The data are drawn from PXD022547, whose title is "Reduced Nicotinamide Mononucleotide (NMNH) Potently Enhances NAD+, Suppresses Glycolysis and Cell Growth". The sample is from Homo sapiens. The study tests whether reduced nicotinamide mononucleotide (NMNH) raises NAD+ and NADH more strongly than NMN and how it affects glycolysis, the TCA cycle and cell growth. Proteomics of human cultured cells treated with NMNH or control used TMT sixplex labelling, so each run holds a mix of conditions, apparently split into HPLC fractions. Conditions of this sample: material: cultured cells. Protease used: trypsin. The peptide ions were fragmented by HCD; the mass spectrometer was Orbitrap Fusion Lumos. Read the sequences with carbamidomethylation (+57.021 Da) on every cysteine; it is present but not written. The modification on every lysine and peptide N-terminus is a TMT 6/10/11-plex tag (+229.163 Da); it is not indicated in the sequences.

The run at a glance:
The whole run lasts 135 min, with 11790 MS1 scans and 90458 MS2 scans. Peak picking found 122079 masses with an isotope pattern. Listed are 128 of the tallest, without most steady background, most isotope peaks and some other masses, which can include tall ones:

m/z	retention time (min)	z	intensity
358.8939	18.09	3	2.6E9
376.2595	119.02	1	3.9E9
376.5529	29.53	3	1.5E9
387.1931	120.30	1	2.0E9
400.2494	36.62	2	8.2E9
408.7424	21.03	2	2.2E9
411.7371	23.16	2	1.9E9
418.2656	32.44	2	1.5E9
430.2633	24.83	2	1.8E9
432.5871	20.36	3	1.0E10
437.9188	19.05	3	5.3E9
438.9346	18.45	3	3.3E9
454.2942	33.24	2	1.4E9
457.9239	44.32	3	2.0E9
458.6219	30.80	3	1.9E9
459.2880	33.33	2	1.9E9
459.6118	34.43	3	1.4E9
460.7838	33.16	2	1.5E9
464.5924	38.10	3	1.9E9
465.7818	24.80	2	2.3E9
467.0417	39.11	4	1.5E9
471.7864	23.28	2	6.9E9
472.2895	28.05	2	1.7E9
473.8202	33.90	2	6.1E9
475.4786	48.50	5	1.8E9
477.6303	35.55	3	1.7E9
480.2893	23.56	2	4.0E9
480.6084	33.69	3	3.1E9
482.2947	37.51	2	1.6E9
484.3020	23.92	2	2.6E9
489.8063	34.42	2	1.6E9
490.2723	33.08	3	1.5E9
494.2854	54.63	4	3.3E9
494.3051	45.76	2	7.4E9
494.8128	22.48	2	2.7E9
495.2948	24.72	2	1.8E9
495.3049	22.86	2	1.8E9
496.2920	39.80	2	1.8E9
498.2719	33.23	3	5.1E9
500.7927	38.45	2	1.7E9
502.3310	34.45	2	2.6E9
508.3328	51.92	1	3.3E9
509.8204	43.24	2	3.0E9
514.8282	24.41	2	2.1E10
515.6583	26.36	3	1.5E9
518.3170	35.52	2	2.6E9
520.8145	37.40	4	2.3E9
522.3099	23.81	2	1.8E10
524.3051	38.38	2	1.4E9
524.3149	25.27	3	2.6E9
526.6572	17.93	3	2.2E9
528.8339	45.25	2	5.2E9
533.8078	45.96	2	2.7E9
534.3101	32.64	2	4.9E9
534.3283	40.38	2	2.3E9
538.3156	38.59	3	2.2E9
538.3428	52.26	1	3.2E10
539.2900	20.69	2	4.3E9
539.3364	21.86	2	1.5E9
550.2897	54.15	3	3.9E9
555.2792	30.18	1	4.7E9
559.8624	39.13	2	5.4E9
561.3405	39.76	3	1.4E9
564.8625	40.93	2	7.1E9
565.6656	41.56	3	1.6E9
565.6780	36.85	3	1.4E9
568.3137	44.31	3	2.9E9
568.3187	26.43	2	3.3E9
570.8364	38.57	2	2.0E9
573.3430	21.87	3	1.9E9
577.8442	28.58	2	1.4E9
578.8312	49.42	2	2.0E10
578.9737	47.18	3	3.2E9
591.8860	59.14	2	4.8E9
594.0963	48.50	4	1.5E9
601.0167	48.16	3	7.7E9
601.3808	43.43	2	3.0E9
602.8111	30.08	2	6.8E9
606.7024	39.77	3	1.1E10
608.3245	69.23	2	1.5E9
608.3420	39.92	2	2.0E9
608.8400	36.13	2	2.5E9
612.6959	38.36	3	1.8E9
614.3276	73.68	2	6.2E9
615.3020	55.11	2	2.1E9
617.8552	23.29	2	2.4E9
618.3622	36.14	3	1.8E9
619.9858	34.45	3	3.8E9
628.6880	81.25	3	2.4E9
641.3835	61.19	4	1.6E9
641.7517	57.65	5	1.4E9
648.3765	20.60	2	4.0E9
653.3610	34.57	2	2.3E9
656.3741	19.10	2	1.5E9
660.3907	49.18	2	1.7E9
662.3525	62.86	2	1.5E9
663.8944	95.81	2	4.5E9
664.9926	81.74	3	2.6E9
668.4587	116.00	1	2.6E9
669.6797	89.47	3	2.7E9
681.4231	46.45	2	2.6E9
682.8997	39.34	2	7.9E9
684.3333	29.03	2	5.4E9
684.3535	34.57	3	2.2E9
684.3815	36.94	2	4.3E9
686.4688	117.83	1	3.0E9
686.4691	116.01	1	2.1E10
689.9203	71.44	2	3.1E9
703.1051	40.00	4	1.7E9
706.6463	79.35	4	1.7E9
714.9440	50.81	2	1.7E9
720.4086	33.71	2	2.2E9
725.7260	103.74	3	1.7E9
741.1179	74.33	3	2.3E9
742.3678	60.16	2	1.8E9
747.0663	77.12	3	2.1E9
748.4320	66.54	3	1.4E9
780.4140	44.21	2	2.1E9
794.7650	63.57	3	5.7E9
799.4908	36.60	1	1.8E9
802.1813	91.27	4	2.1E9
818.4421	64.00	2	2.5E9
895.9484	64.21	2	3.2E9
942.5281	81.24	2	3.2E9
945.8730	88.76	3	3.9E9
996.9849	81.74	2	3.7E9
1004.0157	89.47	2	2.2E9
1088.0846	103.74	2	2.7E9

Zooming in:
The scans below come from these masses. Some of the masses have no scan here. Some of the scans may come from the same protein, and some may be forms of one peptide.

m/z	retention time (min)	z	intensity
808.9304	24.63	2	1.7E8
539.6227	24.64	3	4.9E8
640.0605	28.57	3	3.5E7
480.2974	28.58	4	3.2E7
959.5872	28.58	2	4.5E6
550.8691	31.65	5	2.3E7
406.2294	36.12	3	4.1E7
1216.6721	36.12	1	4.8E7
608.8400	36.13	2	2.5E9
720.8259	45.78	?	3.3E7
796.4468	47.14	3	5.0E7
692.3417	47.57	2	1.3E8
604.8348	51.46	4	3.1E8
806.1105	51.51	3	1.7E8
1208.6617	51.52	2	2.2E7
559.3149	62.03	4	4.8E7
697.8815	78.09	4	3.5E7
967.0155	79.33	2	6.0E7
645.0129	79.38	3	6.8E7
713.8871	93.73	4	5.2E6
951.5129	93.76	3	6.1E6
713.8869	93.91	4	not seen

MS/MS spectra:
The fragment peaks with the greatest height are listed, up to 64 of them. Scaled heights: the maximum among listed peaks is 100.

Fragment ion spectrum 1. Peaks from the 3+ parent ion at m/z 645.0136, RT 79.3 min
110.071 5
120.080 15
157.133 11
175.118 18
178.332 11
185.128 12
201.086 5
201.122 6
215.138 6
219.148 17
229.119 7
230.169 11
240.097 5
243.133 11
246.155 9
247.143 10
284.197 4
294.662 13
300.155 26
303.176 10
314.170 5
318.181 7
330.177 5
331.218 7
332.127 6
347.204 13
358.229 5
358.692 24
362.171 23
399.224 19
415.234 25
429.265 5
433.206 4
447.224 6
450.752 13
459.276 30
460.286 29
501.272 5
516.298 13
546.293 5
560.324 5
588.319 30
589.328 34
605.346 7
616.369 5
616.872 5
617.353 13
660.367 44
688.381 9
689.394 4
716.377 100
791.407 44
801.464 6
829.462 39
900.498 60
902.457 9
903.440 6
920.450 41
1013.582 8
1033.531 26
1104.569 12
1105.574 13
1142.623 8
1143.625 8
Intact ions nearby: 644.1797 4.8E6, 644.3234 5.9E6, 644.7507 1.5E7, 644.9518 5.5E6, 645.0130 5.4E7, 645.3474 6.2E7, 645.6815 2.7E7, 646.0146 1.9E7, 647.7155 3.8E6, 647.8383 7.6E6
Peptide call: TQEQLALEMAELTAR
Probability: 99%
Source protein: Moesin (MSN, P26038)
Fragment matches: 157.133: internal LA-CO, 175.118: y1, 185.128: internal LA, 201.086: internal AE, 215.138: internal LT, 230.169: tag ion, 243.133: internal LE, 246.155: y2, 314.170: internal ALE, 330.177: y3-NH3, 331.218: b1, 332.127: internal EMA, 347.204: y3, 459.276: b2, 460.286: y4, 560.324: a3, 588.319: b3, 589.328: y5, 660.367: y6, 688.381: a4, 716.377: b4, 791.407: y7, 801.464: a5, 829.462: b5, 900.498: b6, 920.450: y8, 1013.582: b7, 1033.531: y9, 1104.569: y10, 1105.574: y10 isotope, 1142.623: b8, 1143.625: b8 isotope

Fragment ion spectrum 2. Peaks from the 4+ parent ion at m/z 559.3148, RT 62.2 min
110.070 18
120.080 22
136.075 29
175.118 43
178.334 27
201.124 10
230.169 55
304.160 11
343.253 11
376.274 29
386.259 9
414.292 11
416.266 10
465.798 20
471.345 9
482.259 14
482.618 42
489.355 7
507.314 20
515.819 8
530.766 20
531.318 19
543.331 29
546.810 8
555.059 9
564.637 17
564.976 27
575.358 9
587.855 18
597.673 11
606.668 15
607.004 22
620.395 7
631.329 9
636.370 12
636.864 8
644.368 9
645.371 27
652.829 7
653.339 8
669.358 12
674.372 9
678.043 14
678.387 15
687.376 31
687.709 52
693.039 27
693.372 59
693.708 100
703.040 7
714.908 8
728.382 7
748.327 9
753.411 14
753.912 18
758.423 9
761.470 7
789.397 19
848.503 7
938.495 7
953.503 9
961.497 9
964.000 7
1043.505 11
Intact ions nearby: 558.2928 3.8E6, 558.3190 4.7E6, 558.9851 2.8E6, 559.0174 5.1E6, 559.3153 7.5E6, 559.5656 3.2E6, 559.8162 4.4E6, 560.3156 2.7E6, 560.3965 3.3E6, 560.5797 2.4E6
Peptide call: LAEMDRDLMVGKLER
Probability: 99%
Source protein: Protein LZIC (LZIC, Q8WZA0)
Fragment matches: 175.118: y1, 230.169: tag ion, 304.160: y2, 343.253: b1, 414.292: b2, 416.266: y5++, 465.798: y6++, 471.345: internal KL, 482.618: y10+++, 530.766: b7++, 531.318: y7++, 543.331: b3, 555.059: prec-NH3++++, 564.637: y12+++, 564.976: y12+++ isotope, 587.855: y8++, 606.668: b12+++, 607.004: b12+++ isotope, 631.329: y14+++, 636.370: y9-H2O++, 636.864: y9-NH3++, 644.368: b13+++, 645.371: y9++, 652.829: b9++, 674.372: b4, 687.376: b14+++, 687.709: b14+++ isotope, 714.908: y10-NH3++, 789.397: b5, 1043.505: b7-NH3

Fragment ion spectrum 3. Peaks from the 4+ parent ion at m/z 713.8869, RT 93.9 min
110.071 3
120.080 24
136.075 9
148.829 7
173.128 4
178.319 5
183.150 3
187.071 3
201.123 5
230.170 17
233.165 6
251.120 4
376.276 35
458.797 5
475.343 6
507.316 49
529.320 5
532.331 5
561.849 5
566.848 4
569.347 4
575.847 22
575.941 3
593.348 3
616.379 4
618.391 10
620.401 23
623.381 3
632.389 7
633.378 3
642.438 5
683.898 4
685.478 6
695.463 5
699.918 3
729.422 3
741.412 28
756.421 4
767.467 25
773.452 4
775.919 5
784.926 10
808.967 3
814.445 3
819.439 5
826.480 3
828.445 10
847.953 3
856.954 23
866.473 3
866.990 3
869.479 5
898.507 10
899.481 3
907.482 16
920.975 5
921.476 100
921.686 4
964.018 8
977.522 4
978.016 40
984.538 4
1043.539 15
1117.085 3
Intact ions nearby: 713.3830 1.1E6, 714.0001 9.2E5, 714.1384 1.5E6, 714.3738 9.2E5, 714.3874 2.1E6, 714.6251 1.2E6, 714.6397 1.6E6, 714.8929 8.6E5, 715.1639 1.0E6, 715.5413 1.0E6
Peptide call: GLEPERIIGATDSSGELMFLMK
Probability: 99%
Source protein: Chromobox protein homolog 1 (CBX1, P83916)
Fragment matches: 120.080: imm(F), 187.071: internal GE, 230.170: tag ion, 376.276: y1, 507.316: y2, 529.320: b3, 569.347: b8++, 620.401: y3, 633.378: b10++, 683.898: b11++, 741.412: b12++, 767.467: y4, 775.919: b13-H2O++, 784.926: b13++, 819.439: b14-H2O++, 828.445: b14++, 847.953: b15-H2O++, 856.954: b15++, 898.507: y5, 921.476: b16++, 978.016: b17++, 1043.539: b18++

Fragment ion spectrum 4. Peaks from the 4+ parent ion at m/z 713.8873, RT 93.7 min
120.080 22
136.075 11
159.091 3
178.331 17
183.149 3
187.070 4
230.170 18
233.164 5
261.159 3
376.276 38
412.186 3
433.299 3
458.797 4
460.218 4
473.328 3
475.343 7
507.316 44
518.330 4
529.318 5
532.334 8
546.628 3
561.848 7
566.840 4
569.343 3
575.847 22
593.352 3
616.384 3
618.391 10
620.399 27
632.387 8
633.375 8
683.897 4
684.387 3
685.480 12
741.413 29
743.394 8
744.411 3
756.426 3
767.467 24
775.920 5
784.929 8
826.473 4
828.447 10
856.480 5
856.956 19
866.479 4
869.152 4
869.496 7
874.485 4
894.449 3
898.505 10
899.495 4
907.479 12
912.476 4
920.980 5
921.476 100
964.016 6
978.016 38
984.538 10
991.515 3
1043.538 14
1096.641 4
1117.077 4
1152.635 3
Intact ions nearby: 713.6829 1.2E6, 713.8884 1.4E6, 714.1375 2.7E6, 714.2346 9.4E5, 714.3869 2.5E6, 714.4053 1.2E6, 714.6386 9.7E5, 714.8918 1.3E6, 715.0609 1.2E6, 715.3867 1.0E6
The same precursor as scan 3 and at about the same time. Recurring here: scan 3's b16++, b17++, b18++, y1, y2, y3, y4 and y5.
Peptide call: GLEPERIIGATDSSGELMFLMK
Probability: 99%
Source protein: Chromobox protein homolog 1 (CBX1, P83916)
Fragment matches: 120.080: imm(F), 187.070: internal GE, 230.170: tag ion, 233.164: internal FL-CO, 261.159: internal FL, 376.276: y1, 507.316: y2, 529.318: b3, 569.343: b8++, 620.399: y3, 633.375: b10++, 683.897: b11++, 741.413: b12++, 767.467: y4, 775.920: b13-H2O++, 784.929: b13++, 828.447: b14++, 856.956: b15++, 898.505: y5, 912.476: b16-H2O++, 921.476: b16++, 978.016: b17++, 1043.538: b18++, 1117.077: b19++

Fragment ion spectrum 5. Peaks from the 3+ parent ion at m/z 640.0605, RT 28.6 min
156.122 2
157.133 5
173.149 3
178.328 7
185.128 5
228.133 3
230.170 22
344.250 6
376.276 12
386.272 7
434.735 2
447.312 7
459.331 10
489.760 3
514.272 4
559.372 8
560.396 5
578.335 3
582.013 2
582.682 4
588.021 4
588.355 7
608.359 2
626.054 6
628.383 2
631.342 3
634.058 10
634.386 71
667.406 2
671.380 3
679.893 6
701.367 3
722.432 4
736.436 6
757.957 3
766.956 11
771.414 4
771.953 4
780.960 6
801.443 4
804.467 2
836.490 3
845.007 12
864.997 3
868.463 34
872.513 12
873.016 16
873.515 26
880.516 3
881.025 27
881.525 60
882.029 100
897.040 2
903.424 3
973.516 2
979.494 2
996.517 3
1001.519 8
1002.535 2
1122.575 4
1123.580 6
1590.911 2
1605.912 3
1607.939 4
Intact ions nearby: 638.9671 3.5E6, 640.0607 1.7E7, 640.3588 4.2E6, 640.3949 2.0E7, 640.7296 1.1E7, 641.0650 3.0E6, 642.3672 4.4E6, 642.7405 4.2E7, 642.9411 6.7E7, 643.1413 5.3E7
Peptide call: RAQSEAEKLAK
Probability: 99%
Source protein: Moesin (MSN, P26038)
Fragment matches: 230.170: tag ion, 376.276: y1, 386.272: b1, 447.312: y2, 459.331: y4++, 559.372: y6++, 560.396: y3, 634.058: prec-H2O+++, 634.386: prec-NH3+++, 667.406: y8++, 671.380: b8-NH3++, 679.893: b8++, 722.432: y9-H2O++, 736.436: b9++, 757.957: y10-H2O++, 766.956: y10++, 771.953: b10++, 801.443: b5, 1001.519: b7

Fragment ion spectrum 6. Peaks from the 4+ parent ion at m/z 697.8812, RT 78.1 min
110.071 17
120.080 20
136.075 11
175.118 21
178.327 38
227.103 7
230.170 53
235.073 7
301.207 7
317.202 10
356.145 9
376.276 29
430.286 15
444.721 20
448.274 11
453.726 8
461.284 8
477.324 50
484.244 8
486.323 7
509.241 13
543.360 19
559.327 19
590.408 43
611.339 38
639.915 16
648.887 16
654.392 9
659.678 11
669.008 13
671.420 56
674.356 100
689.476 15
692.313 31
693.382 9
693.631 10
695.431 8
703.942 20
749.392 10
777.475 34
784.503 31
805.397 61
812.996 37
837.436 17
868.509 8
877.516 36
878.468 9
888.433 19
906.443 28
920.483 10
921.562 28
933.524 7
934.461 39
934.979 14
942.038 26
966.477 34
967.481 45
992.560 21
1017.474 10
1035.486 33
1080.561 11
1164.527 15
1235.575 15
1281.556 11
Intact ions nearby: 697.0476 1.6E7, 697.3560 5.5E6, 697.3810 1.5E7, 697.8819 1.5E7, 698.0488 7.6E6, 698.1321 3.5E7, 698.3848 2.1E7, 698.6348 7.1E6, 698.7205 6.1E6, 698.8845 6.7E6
Peptide call: SIEDMTEEAFQKHIQALAIR
Probability: 99%
Source protein: Insulin-degrading enzyme (IDE, P14735)
Fragment matches: 110.071: imm(H), 120.080: imm(F), 175.118: y1, 230.170: tag ion, 317.202: b1, 430.286: b2, 461.284: y8++, 486.323: internal QK, 543.360: y5, 559.327: b3, 639.915: y9++, 654.392: y6-NH3, 669.008: b13+++, 671.420: y6, 674.356: b4, 693.382: prec-H2O++++, 693.631: prec-NH3++++, 695.431: y10-NH3++, 703.942: y10++, 749.392: b15+++, 777.475: y11++, 784.503: y7, 805.397: b5, 812.996: y12++, 868.509: y13-H2O++, 877.516: y13++, 888.433: b6-H2O, 906.443: b6, 921.562: y8, 933.524: y14-NH3++, 942.038: y14++, 992.560: y15++, 1017.474: b7-H2O, 1035.486: b7, 1164.527: b8, 1235.575: b9
Apparently also in the isolation window: AFYPEEISSM(ox)VLTK, 3+, precursor 697.05. Ions: 376.276: y1, 448.274: b2, 477.324: y2, 590.408: y3, 611.339: b3, 689.476: y4, 837.436: b5, 966.477: b6

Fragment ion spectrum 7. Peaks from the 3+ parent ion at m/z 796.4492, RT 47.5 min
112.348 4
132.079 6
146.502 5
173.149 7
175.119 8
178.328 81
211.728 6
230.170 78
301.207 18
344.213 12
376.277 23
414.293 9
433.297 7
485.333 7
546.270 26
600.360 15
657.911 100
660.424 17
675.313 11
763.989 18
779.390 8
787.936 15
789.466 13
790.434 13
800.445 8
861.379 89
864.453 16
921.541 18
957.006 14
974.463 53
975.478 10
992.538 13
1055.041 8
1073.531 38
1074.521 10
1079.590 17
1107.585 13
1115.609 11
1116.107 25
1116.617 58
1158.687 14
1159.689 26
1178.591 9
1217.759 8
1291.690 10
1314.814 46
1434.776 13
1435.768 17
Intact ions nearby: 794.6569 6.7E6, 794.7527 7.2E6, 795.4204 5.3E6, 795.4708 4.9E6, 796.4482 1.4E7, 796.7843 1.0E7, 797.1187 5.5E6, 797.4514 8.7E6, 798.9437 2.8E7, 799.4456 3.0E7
Peptide call: NSDEADLVPAKEANVK
Probability: 99%
Source protein: Chromobox protein homolog 1 (CBX1, P83916)
Fragment matches: 230.170: tag ion, 344.213: b1, 376.277: y1, 546.270: b3, 657.911: y8++, 660.424: y4, 675.313: b4, 763.989: y10++, 789.466: y5, 861.379: b6, 921.541: y13++, 957.006: b14++, 974.463: b7, 1073.531: b8, 1217.759: y7, 1314.814: y8

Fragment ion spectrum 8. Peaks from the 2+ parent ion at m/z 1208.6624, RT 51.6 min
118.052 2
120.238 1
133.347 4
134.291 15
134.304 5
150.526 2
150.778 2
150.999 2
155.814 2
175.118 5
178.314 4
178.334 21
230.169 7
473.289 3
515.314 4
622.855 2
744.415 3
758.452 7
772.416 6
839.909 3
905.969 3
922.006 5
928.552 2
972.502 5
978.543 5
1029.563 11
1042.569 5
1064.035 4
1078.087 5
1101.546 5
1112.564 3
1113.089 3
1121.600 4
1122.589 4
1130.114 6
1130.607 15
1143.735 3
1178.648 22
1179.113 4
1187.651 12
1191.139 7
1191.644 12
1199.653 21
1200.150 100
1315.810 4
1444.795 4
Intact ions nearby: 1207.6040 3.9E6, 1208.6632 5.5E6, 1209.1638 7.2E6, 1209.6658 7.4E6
Peptide call: ERQEAEEAKEALLQASR
Probability: 99%
Source protein: Moesin (MSN, P26038)
Fragment matches: 175.118: y1, 230.169: tag ion, 515.314: b2, 744.415: a4, 758.452: y7, 772.416: b4, 922.006: b12++, 972.502: b6, 978.543: b13++, 1029.563: y16++, 1042.569: b14++, 1078.087: b15++, 1101.546: b7, 1113.089: b16-NH3++, 1121.600: b16++, 1199.653: prec-H2O++, 1200.150: prec-NH3++, 1315.810: y10

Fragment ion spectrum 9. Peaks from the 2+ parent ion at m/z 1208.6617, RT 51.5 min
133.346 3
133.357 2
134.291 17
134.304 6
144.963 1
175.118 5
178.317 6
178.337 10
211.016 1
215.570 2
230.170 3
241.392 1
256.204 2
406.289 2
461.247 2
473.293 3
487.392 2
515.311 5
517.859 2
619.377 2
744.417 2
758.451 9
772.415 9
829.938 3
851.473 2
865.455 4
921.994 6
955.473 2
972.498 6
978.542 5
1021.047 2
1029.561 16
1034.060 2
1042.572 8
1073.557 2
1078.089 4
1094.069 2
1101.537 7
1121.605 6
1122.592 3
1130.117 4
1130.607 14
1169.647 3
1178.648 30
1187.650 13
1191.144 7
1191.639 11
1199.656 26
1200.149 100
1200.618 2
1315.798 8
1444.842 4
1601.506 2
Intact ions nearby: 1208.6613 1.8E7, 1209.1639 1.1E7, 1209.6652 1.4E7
Same precursor as scan 8 and at about the same time. Recurring here: that scan's b13++, b14++, b15++, b16++, y1, y7, y10 and y16++.
Peptide call: ERQEAEEAKEALLQASR
Probability: 99%
Source protein: Moesin (MSN, P26038)
Fragment matches: 175.118: y1, 230.170: tag ion, 461.247: y4, 515.311: b2, 744.417: a4, 758.451: y7, 772.415: b4, 829.938: b10++, 865.455: b11++, 921.994: b12++, 955.473: b6-NH3, 972.498: b6, 978.542: b13++, 1021.047: y16-NH3++, 1029.561: y16++, 1034.060: b14-NH3++, 1042.572: b14++, 1078.089: b15++, 1101.537: b7, 1121.605: b16++, 1199.656: prec-H2O++, 1200.149: prec-NH3++, 1315.798: y10, 1444.842: y11

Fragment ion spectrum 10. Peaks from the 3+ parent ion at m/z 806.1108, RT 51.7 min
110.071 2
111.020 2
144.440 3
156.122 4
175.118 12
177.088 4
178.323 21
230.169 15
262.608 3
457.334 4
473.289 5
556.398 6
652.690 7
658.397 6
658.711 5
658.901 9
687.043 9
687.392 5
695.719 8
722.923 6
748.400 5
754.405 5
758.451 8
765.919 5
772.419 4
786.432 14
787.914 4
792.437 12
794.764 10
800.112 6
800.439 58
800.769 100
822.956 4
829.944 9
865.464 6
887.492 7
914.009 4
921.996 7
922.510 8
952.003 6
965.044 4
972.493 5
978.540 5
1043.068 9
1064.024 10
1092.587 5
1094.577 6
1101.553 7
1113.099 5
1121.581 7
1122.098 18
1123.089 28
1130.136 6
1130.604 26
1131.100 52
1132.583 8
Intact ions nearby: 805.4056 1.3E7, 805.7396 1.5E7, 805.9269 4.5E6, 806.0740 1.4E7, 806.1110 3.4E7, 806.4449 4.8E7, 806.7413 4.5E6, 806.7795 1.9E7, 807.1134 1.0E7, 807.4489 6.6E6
Same neutral mass as scan 8, in a different charge state and at about the same time. Shared peaks include that scan's b4, b6, b12++, b13++, y1 and y7.
Peptide call: ERQEAEEAKEALLQASR
Probability: 99%
Source protein: Moesin (MSN, P26038)
Fragment matches: 175.118: y1, 230.169: tag ion, 658.397: y10++, 658.901: y10++ isotope, 722.923: y11++, 754.405: b4-H2O, 758.451: y7, 772.419: b4, 800.112: prec-H2O+++, 800.439: prec-NH3+++, 800.769: prec-NH3+++ isotope, 822.956: y13++, 829.944: b10++, 865.464: b11++, 887.492: y8, 921.996: b12++, 972.493: b6, 978.540: b13++, 1113.099: b16-NH3++

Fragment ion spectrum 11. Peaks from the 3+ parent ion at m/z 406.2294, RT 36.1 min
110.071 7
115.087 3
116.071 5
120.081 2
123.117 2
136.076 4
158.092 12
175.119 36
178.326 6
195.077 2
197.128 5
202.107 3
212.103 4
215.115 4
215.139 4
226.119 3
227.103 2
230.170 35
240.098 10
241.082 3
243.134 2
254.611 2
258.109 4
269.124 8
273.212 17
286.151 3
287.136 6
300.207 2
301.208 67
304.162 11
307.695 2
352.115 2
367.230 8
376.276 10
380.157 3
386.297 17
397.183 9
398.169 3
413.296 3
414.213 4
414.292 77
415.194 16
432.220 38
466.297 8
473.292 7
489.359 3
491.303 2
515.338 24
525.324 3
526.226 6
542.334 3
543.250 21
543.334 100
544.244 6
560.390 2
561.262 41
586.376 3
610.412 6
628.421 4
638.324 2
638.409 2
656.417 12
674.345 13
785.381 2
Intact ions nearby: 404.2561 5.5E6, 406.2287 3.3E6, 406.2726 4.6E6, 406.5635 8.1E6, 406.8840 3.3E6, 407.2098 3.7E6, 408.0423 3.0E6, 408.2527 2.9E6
Peptide call: ALELEQER
Probability: 99%
Source protein: Moesin (MSN, P26038)
Fragment matches: 158.092: y1-NH3, 175.119: y1, 215.139: internal LE-CO, 230.170: tag ion, 240.098: internal EQ-H2O, 243.134: internal LE, 258.109: internal EQ, 273.212: a1, 286.151: y2-H2O, 287.136: y2-NH3, 301.208: b1, 304.162: y2, 386.297: a2, 414.213: y3-H2O, 414.292: b2, 415.194: y3-NH3, 432.220: y3, 515.338: a3, 525.324: b3-H2O, 543.250: y4-H2O, 543.334: b3, 561.262: y4, 628.421: a4, 638.409: b4-H2O, 656.417: b4, 674.345: y5, 785.381: y6-H2O

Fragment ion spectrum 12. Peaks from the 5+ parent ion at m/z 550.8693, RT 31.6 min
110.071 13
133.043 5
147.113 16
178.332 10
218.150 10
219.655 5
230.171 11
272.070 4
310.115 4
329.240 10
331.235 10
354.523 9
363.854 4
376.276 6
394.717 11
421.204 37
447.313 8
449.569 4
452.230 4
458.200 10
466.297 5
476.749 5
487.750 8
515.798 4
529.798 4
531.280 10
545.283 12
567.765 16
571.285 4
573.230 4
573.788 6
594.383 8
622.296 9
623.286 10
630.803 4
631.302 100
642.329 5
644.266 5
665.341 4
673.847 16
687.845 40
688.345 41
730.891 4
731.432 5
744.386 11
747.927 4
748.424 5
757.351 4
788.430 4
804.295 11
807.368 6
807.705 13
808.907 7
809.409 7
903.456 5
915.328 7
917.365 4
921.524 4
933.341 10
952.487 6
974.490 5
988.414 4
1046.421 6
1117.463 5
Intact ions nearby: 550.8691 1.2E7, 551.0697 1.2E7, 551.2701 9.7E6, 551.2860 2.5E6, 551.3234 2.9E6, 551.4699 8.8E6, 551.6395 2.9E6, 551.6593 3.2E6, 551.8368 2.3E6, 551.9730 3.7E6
Peptide call: no peptide assigned

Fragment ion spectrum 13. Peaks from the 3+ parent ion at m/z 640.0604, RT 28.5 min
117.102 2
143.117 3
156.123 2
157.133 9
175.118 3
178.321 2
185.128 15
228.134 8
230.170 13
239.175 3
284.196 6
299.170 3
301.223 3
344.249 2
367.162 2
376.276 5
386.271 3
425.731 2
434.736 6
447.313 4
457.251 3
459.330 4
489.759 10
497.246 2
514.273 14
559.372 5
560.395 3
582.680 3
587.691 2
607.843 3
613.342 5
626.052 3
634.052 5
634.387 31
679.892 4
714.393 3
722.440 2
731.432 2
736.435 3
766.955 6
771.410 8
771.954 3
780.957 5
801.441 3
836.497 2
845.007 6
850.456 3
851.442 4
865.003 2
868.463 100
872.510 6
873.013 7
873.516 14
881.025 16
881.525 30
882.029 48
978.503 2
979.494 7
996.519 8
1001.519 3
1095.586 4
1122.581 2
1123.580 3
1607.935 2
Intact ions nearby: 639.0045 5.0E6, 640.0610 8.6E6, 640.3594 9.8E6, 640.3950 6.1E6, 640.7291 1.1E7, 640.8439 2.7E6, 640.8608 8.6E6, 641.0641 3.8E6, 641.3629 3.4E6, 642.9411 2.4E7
Same precursor as scan 5 and at about the same time. Recurring here: scan 5's b9++, b10++, y1, y2, y3, y4++, y6++ and y10++.
Peptide call: RAQSEAEKLAK
Probability: 99%
Source protein: Moesin (MSN, P26038)
Fragment matches: 230.170: tag ion, 376.276: y1, 386.271: b1, 447.313: y2, 459.330: y4++, 559.372: y6++, 560.395: y3, 634.052: prec-H2O+++, 634.387: prec-NH3+++, 679.892: b8++, 731.432: y9++, 736.435: b9++, 766.955: y10++, 771.954: b10++, 801.441: b5, 1001.519: b7

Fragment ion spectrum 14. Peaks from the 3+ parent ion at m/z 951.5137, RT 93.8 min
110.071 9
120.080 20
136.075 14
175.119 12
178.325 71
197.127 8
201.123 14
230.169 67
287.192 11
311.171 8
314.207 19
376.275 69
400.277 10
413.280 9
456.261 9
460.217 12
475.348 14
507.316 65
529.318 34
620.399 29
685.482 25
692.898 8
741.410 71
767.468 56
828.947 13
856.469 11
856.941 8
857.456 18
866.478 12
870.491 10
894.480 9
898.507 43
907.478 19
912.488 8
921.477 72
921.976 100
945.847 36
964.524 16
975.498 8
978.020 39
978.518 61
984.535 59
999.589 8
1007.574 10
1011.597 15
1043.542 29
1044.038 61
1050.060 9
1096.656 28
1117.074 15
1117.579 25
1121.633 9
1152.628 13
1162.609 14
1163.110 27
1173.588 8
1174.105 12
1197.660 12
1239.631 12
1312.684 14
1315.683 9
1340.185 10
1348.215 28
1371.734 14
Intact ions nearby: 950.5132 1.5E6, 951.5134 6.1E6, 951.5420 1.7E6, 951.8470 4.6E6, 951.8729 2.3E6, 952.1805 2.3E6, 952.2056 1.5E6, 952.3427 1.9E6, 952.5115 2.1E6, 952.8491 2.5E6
The same neutral mass as scan 3, at another charge and at about the same time. The peaks in common include that scan's b16++, b17++, b18++, y1, y2, y3, y4 and y5.
Peptide call: GLEPERIIGATDSSGELMFLMK
Probability: 99%
Source protein: Chromobox protein homolog 1 (CBX1, P83916)
Fragment matches: 120.080: imm(F), 230.169: tag ion, 287.192: b1, 376.275: y1, 400.277: b2, 456.261: b6++, 507.316: y2, 529.318: b3, 620.399: y3, 741.410: b12++, 767.468: y4, 894.480: b6-NH3, 898.507: y5, 921.477: b16++, 921.976: b16++ isotope, 945.847: prec-NH3+++, 978.020: b17++, 978.518: b17++ isotope, 1007.574: b7-NH3, 1011.597: y6, 1043.542: b18++, 1044.038: b18++ isotope, 1117.074: b19++, 1117.579: b19++ isotope, 1162.609: y19++, 1163.110: y19++ isotope, 1197.660: y8, 1371.734: y10

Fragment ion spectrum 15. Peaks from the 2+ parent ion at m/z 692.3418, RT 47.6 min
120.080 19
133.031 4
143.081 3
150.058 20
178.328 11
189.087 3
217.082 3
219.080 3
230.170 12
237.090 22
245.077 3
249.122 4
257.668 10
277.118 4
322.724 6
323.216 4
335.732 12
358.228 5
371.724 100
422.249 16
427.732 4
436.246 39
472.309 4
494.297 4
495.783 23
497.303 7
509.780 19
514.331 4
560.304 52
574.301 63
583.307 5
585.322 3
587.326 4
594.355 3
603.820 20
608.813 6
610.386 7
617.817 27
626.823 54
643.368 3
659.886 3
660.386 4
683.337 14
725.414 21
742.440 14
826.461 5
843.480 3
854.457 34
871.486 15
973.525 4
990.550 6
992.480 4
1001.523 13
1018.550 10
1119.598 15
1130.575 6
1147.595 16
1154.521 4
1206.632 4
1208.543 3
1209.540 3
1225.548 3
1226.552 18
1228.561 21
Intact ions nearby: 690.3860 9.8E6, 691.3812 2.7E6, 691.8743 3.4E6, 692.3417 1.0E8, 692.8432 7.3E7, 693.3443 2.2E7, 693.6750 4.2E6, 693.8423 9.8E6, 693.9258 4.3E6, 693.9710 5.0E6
Peptide call: QRIDEFESM
Probability: 99%
Source protein: Moesin (MSN, P26038) (or a close relative)
Fragment matches: 120.080: imm(F), 150.058: y1, 189.087: internal ES-CO, 217.082: internal ES, 219.080: y2-H2O, 230.170: tag ion, 237.090: y2, 245.077: internal DE, 249.122: internal EF-CO, 277.118: internal EF, 358.228: b1, 371.724: b4++, 427.732: b5-NH3++, 436.246: b5++, 497.303: b2-NH3, 509.780: b6++, 514.331: b2, 574.301: b7++, 608.813: b8-H2O++, 610.386: b3-NH3, 617.817: b8++, 683.337: prec-H2O++, 725.414: b4-NH3, 742.440: b4, 854.457: b5-NH3, 871.486: b5, 990.550: a6, 1001.523: b6-NH3, 1018.550: b6, 1119.598: a7, 1130.575: b7-NH3, 1147.595: b7

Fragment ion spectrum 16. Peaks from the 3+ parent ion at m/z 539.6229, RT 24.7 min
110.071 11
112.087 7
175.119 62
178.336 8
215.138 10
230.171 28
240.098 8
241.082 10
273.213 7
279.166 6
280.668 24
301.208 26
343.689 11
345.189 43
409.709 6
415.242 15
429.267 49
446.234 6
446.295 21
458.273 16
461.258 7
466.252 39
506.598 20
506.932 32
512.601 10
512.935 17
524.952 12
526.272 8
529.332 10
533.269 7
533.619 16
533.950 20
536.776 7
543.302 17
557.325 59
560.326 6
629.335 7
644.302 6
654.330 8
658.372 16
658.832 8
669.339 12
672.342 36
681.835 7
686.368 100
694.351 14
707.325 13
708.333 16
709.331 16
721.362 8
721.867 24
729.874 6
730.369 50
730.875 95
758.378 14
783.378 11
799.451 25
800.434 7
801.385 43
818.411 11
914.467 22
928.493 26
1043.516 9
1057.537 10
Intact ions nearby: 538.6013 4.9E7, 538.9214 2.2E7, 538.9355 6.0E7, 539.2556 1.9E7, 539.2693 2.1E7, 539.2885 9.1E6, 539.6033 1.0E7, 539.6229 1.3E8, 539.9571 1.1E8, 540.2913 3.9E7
Peptide call: AQQELEEQTRR
Probability: 99%
Source protein: Moesin (MSN, P26038)
Fragment matches: 112.087: imm(R-NH3), 175.119: y1, 230.171: tag ion, 273.213: a1, 280.668: y4++, 301.208: b1, 345.189: y5++, 409.709: y6++, 415.242: y3-NH3, 429.267: b2, 466.252: y7++, 529.332: a3, 533.619: prec-H2O+++, 533.950: prec-NH3+++, 543.302: y4-NH3, 557.325: b3, 560.326: y4, 658.372: a4, 658.832: y10++, 669.339: b4-NH3, 672.342: y5-NH3, 686.368: b4, 799.451: b5, 801.385: y6-NH3, 818.411: y6, 914.467: y7-NH3, 928.493: b6, 1043.516: y8-NH3, 1057.537: b7

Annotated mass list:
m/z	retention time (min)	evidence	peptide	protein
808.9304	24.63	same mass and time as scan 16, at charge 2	AQQELEEQTRR	MSN
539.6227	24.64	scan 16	AQQELEEQTRR	MSN
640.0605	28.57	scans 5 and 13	RAQSEAEKLAK	MSN
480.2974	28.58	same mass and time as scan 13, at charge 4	RAQSEAEKLAK	MSN
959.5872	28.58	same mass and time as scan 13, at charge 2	RAQSEAEKLAK	MSN
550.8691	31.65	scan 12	unknown	-
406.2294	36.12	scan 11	ALELEQER	MSN
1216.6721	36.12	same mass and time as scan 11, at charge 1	ALELEQER	MSN
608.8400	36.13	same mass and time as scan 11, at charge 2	ALELEQER	MSN
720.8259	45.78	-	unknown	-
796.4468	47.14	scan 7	NSDEADLVPAKEANVK	CBX1
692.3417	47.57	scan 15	QRIDEFESM	MSN (or a close relative)
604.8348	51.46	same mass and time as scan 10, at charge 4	ERQEAEEAKEALLQASR	MSN
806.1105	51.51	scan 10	ERQEAEEAKEALLQASR	MSN
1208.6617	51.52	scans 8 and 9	ERQEAEEAKEALLQASR	MSN
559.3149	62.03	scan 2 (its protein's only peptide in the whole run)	LAEMDRDLMVGKLER	LZIC (rests on one peptide)
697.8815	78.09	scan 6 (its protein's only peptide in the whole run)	SIEDMTEEAFQKHIQALAIR	IDE (rests on one peptide)
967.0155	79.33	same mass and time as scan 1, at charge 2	TQEQLALEMAELTAR	MSN
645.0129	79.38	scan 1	TQEQLALEMAELTAR	MSN
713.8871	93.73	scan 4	GLEPERIIGATDSSGELMFLMK	CBX1
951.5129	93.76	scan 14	GLEPERIIGATDSSGELMFLMK	CBX1
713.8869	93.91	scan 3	GLEPERIIGATDSSGELMFLMK	CBX1

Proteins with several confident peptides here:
- Scans 1, 5, 8, 9, 10, 11, 13, 15 and 16: 6 peptides of Moesin (MSN, P26038). These scans cover residues 361-379, 381-408, 413-427 and 569-577 of its 577 residues. 1 of the peptides could also come from a close relative.
- Scans 3, 4, 7 and 14: 2 peptides of Chromobox protein homolog 1 (CBX1, P83916). These scans cover residues 116-137 and 140-155 of its 185 residues.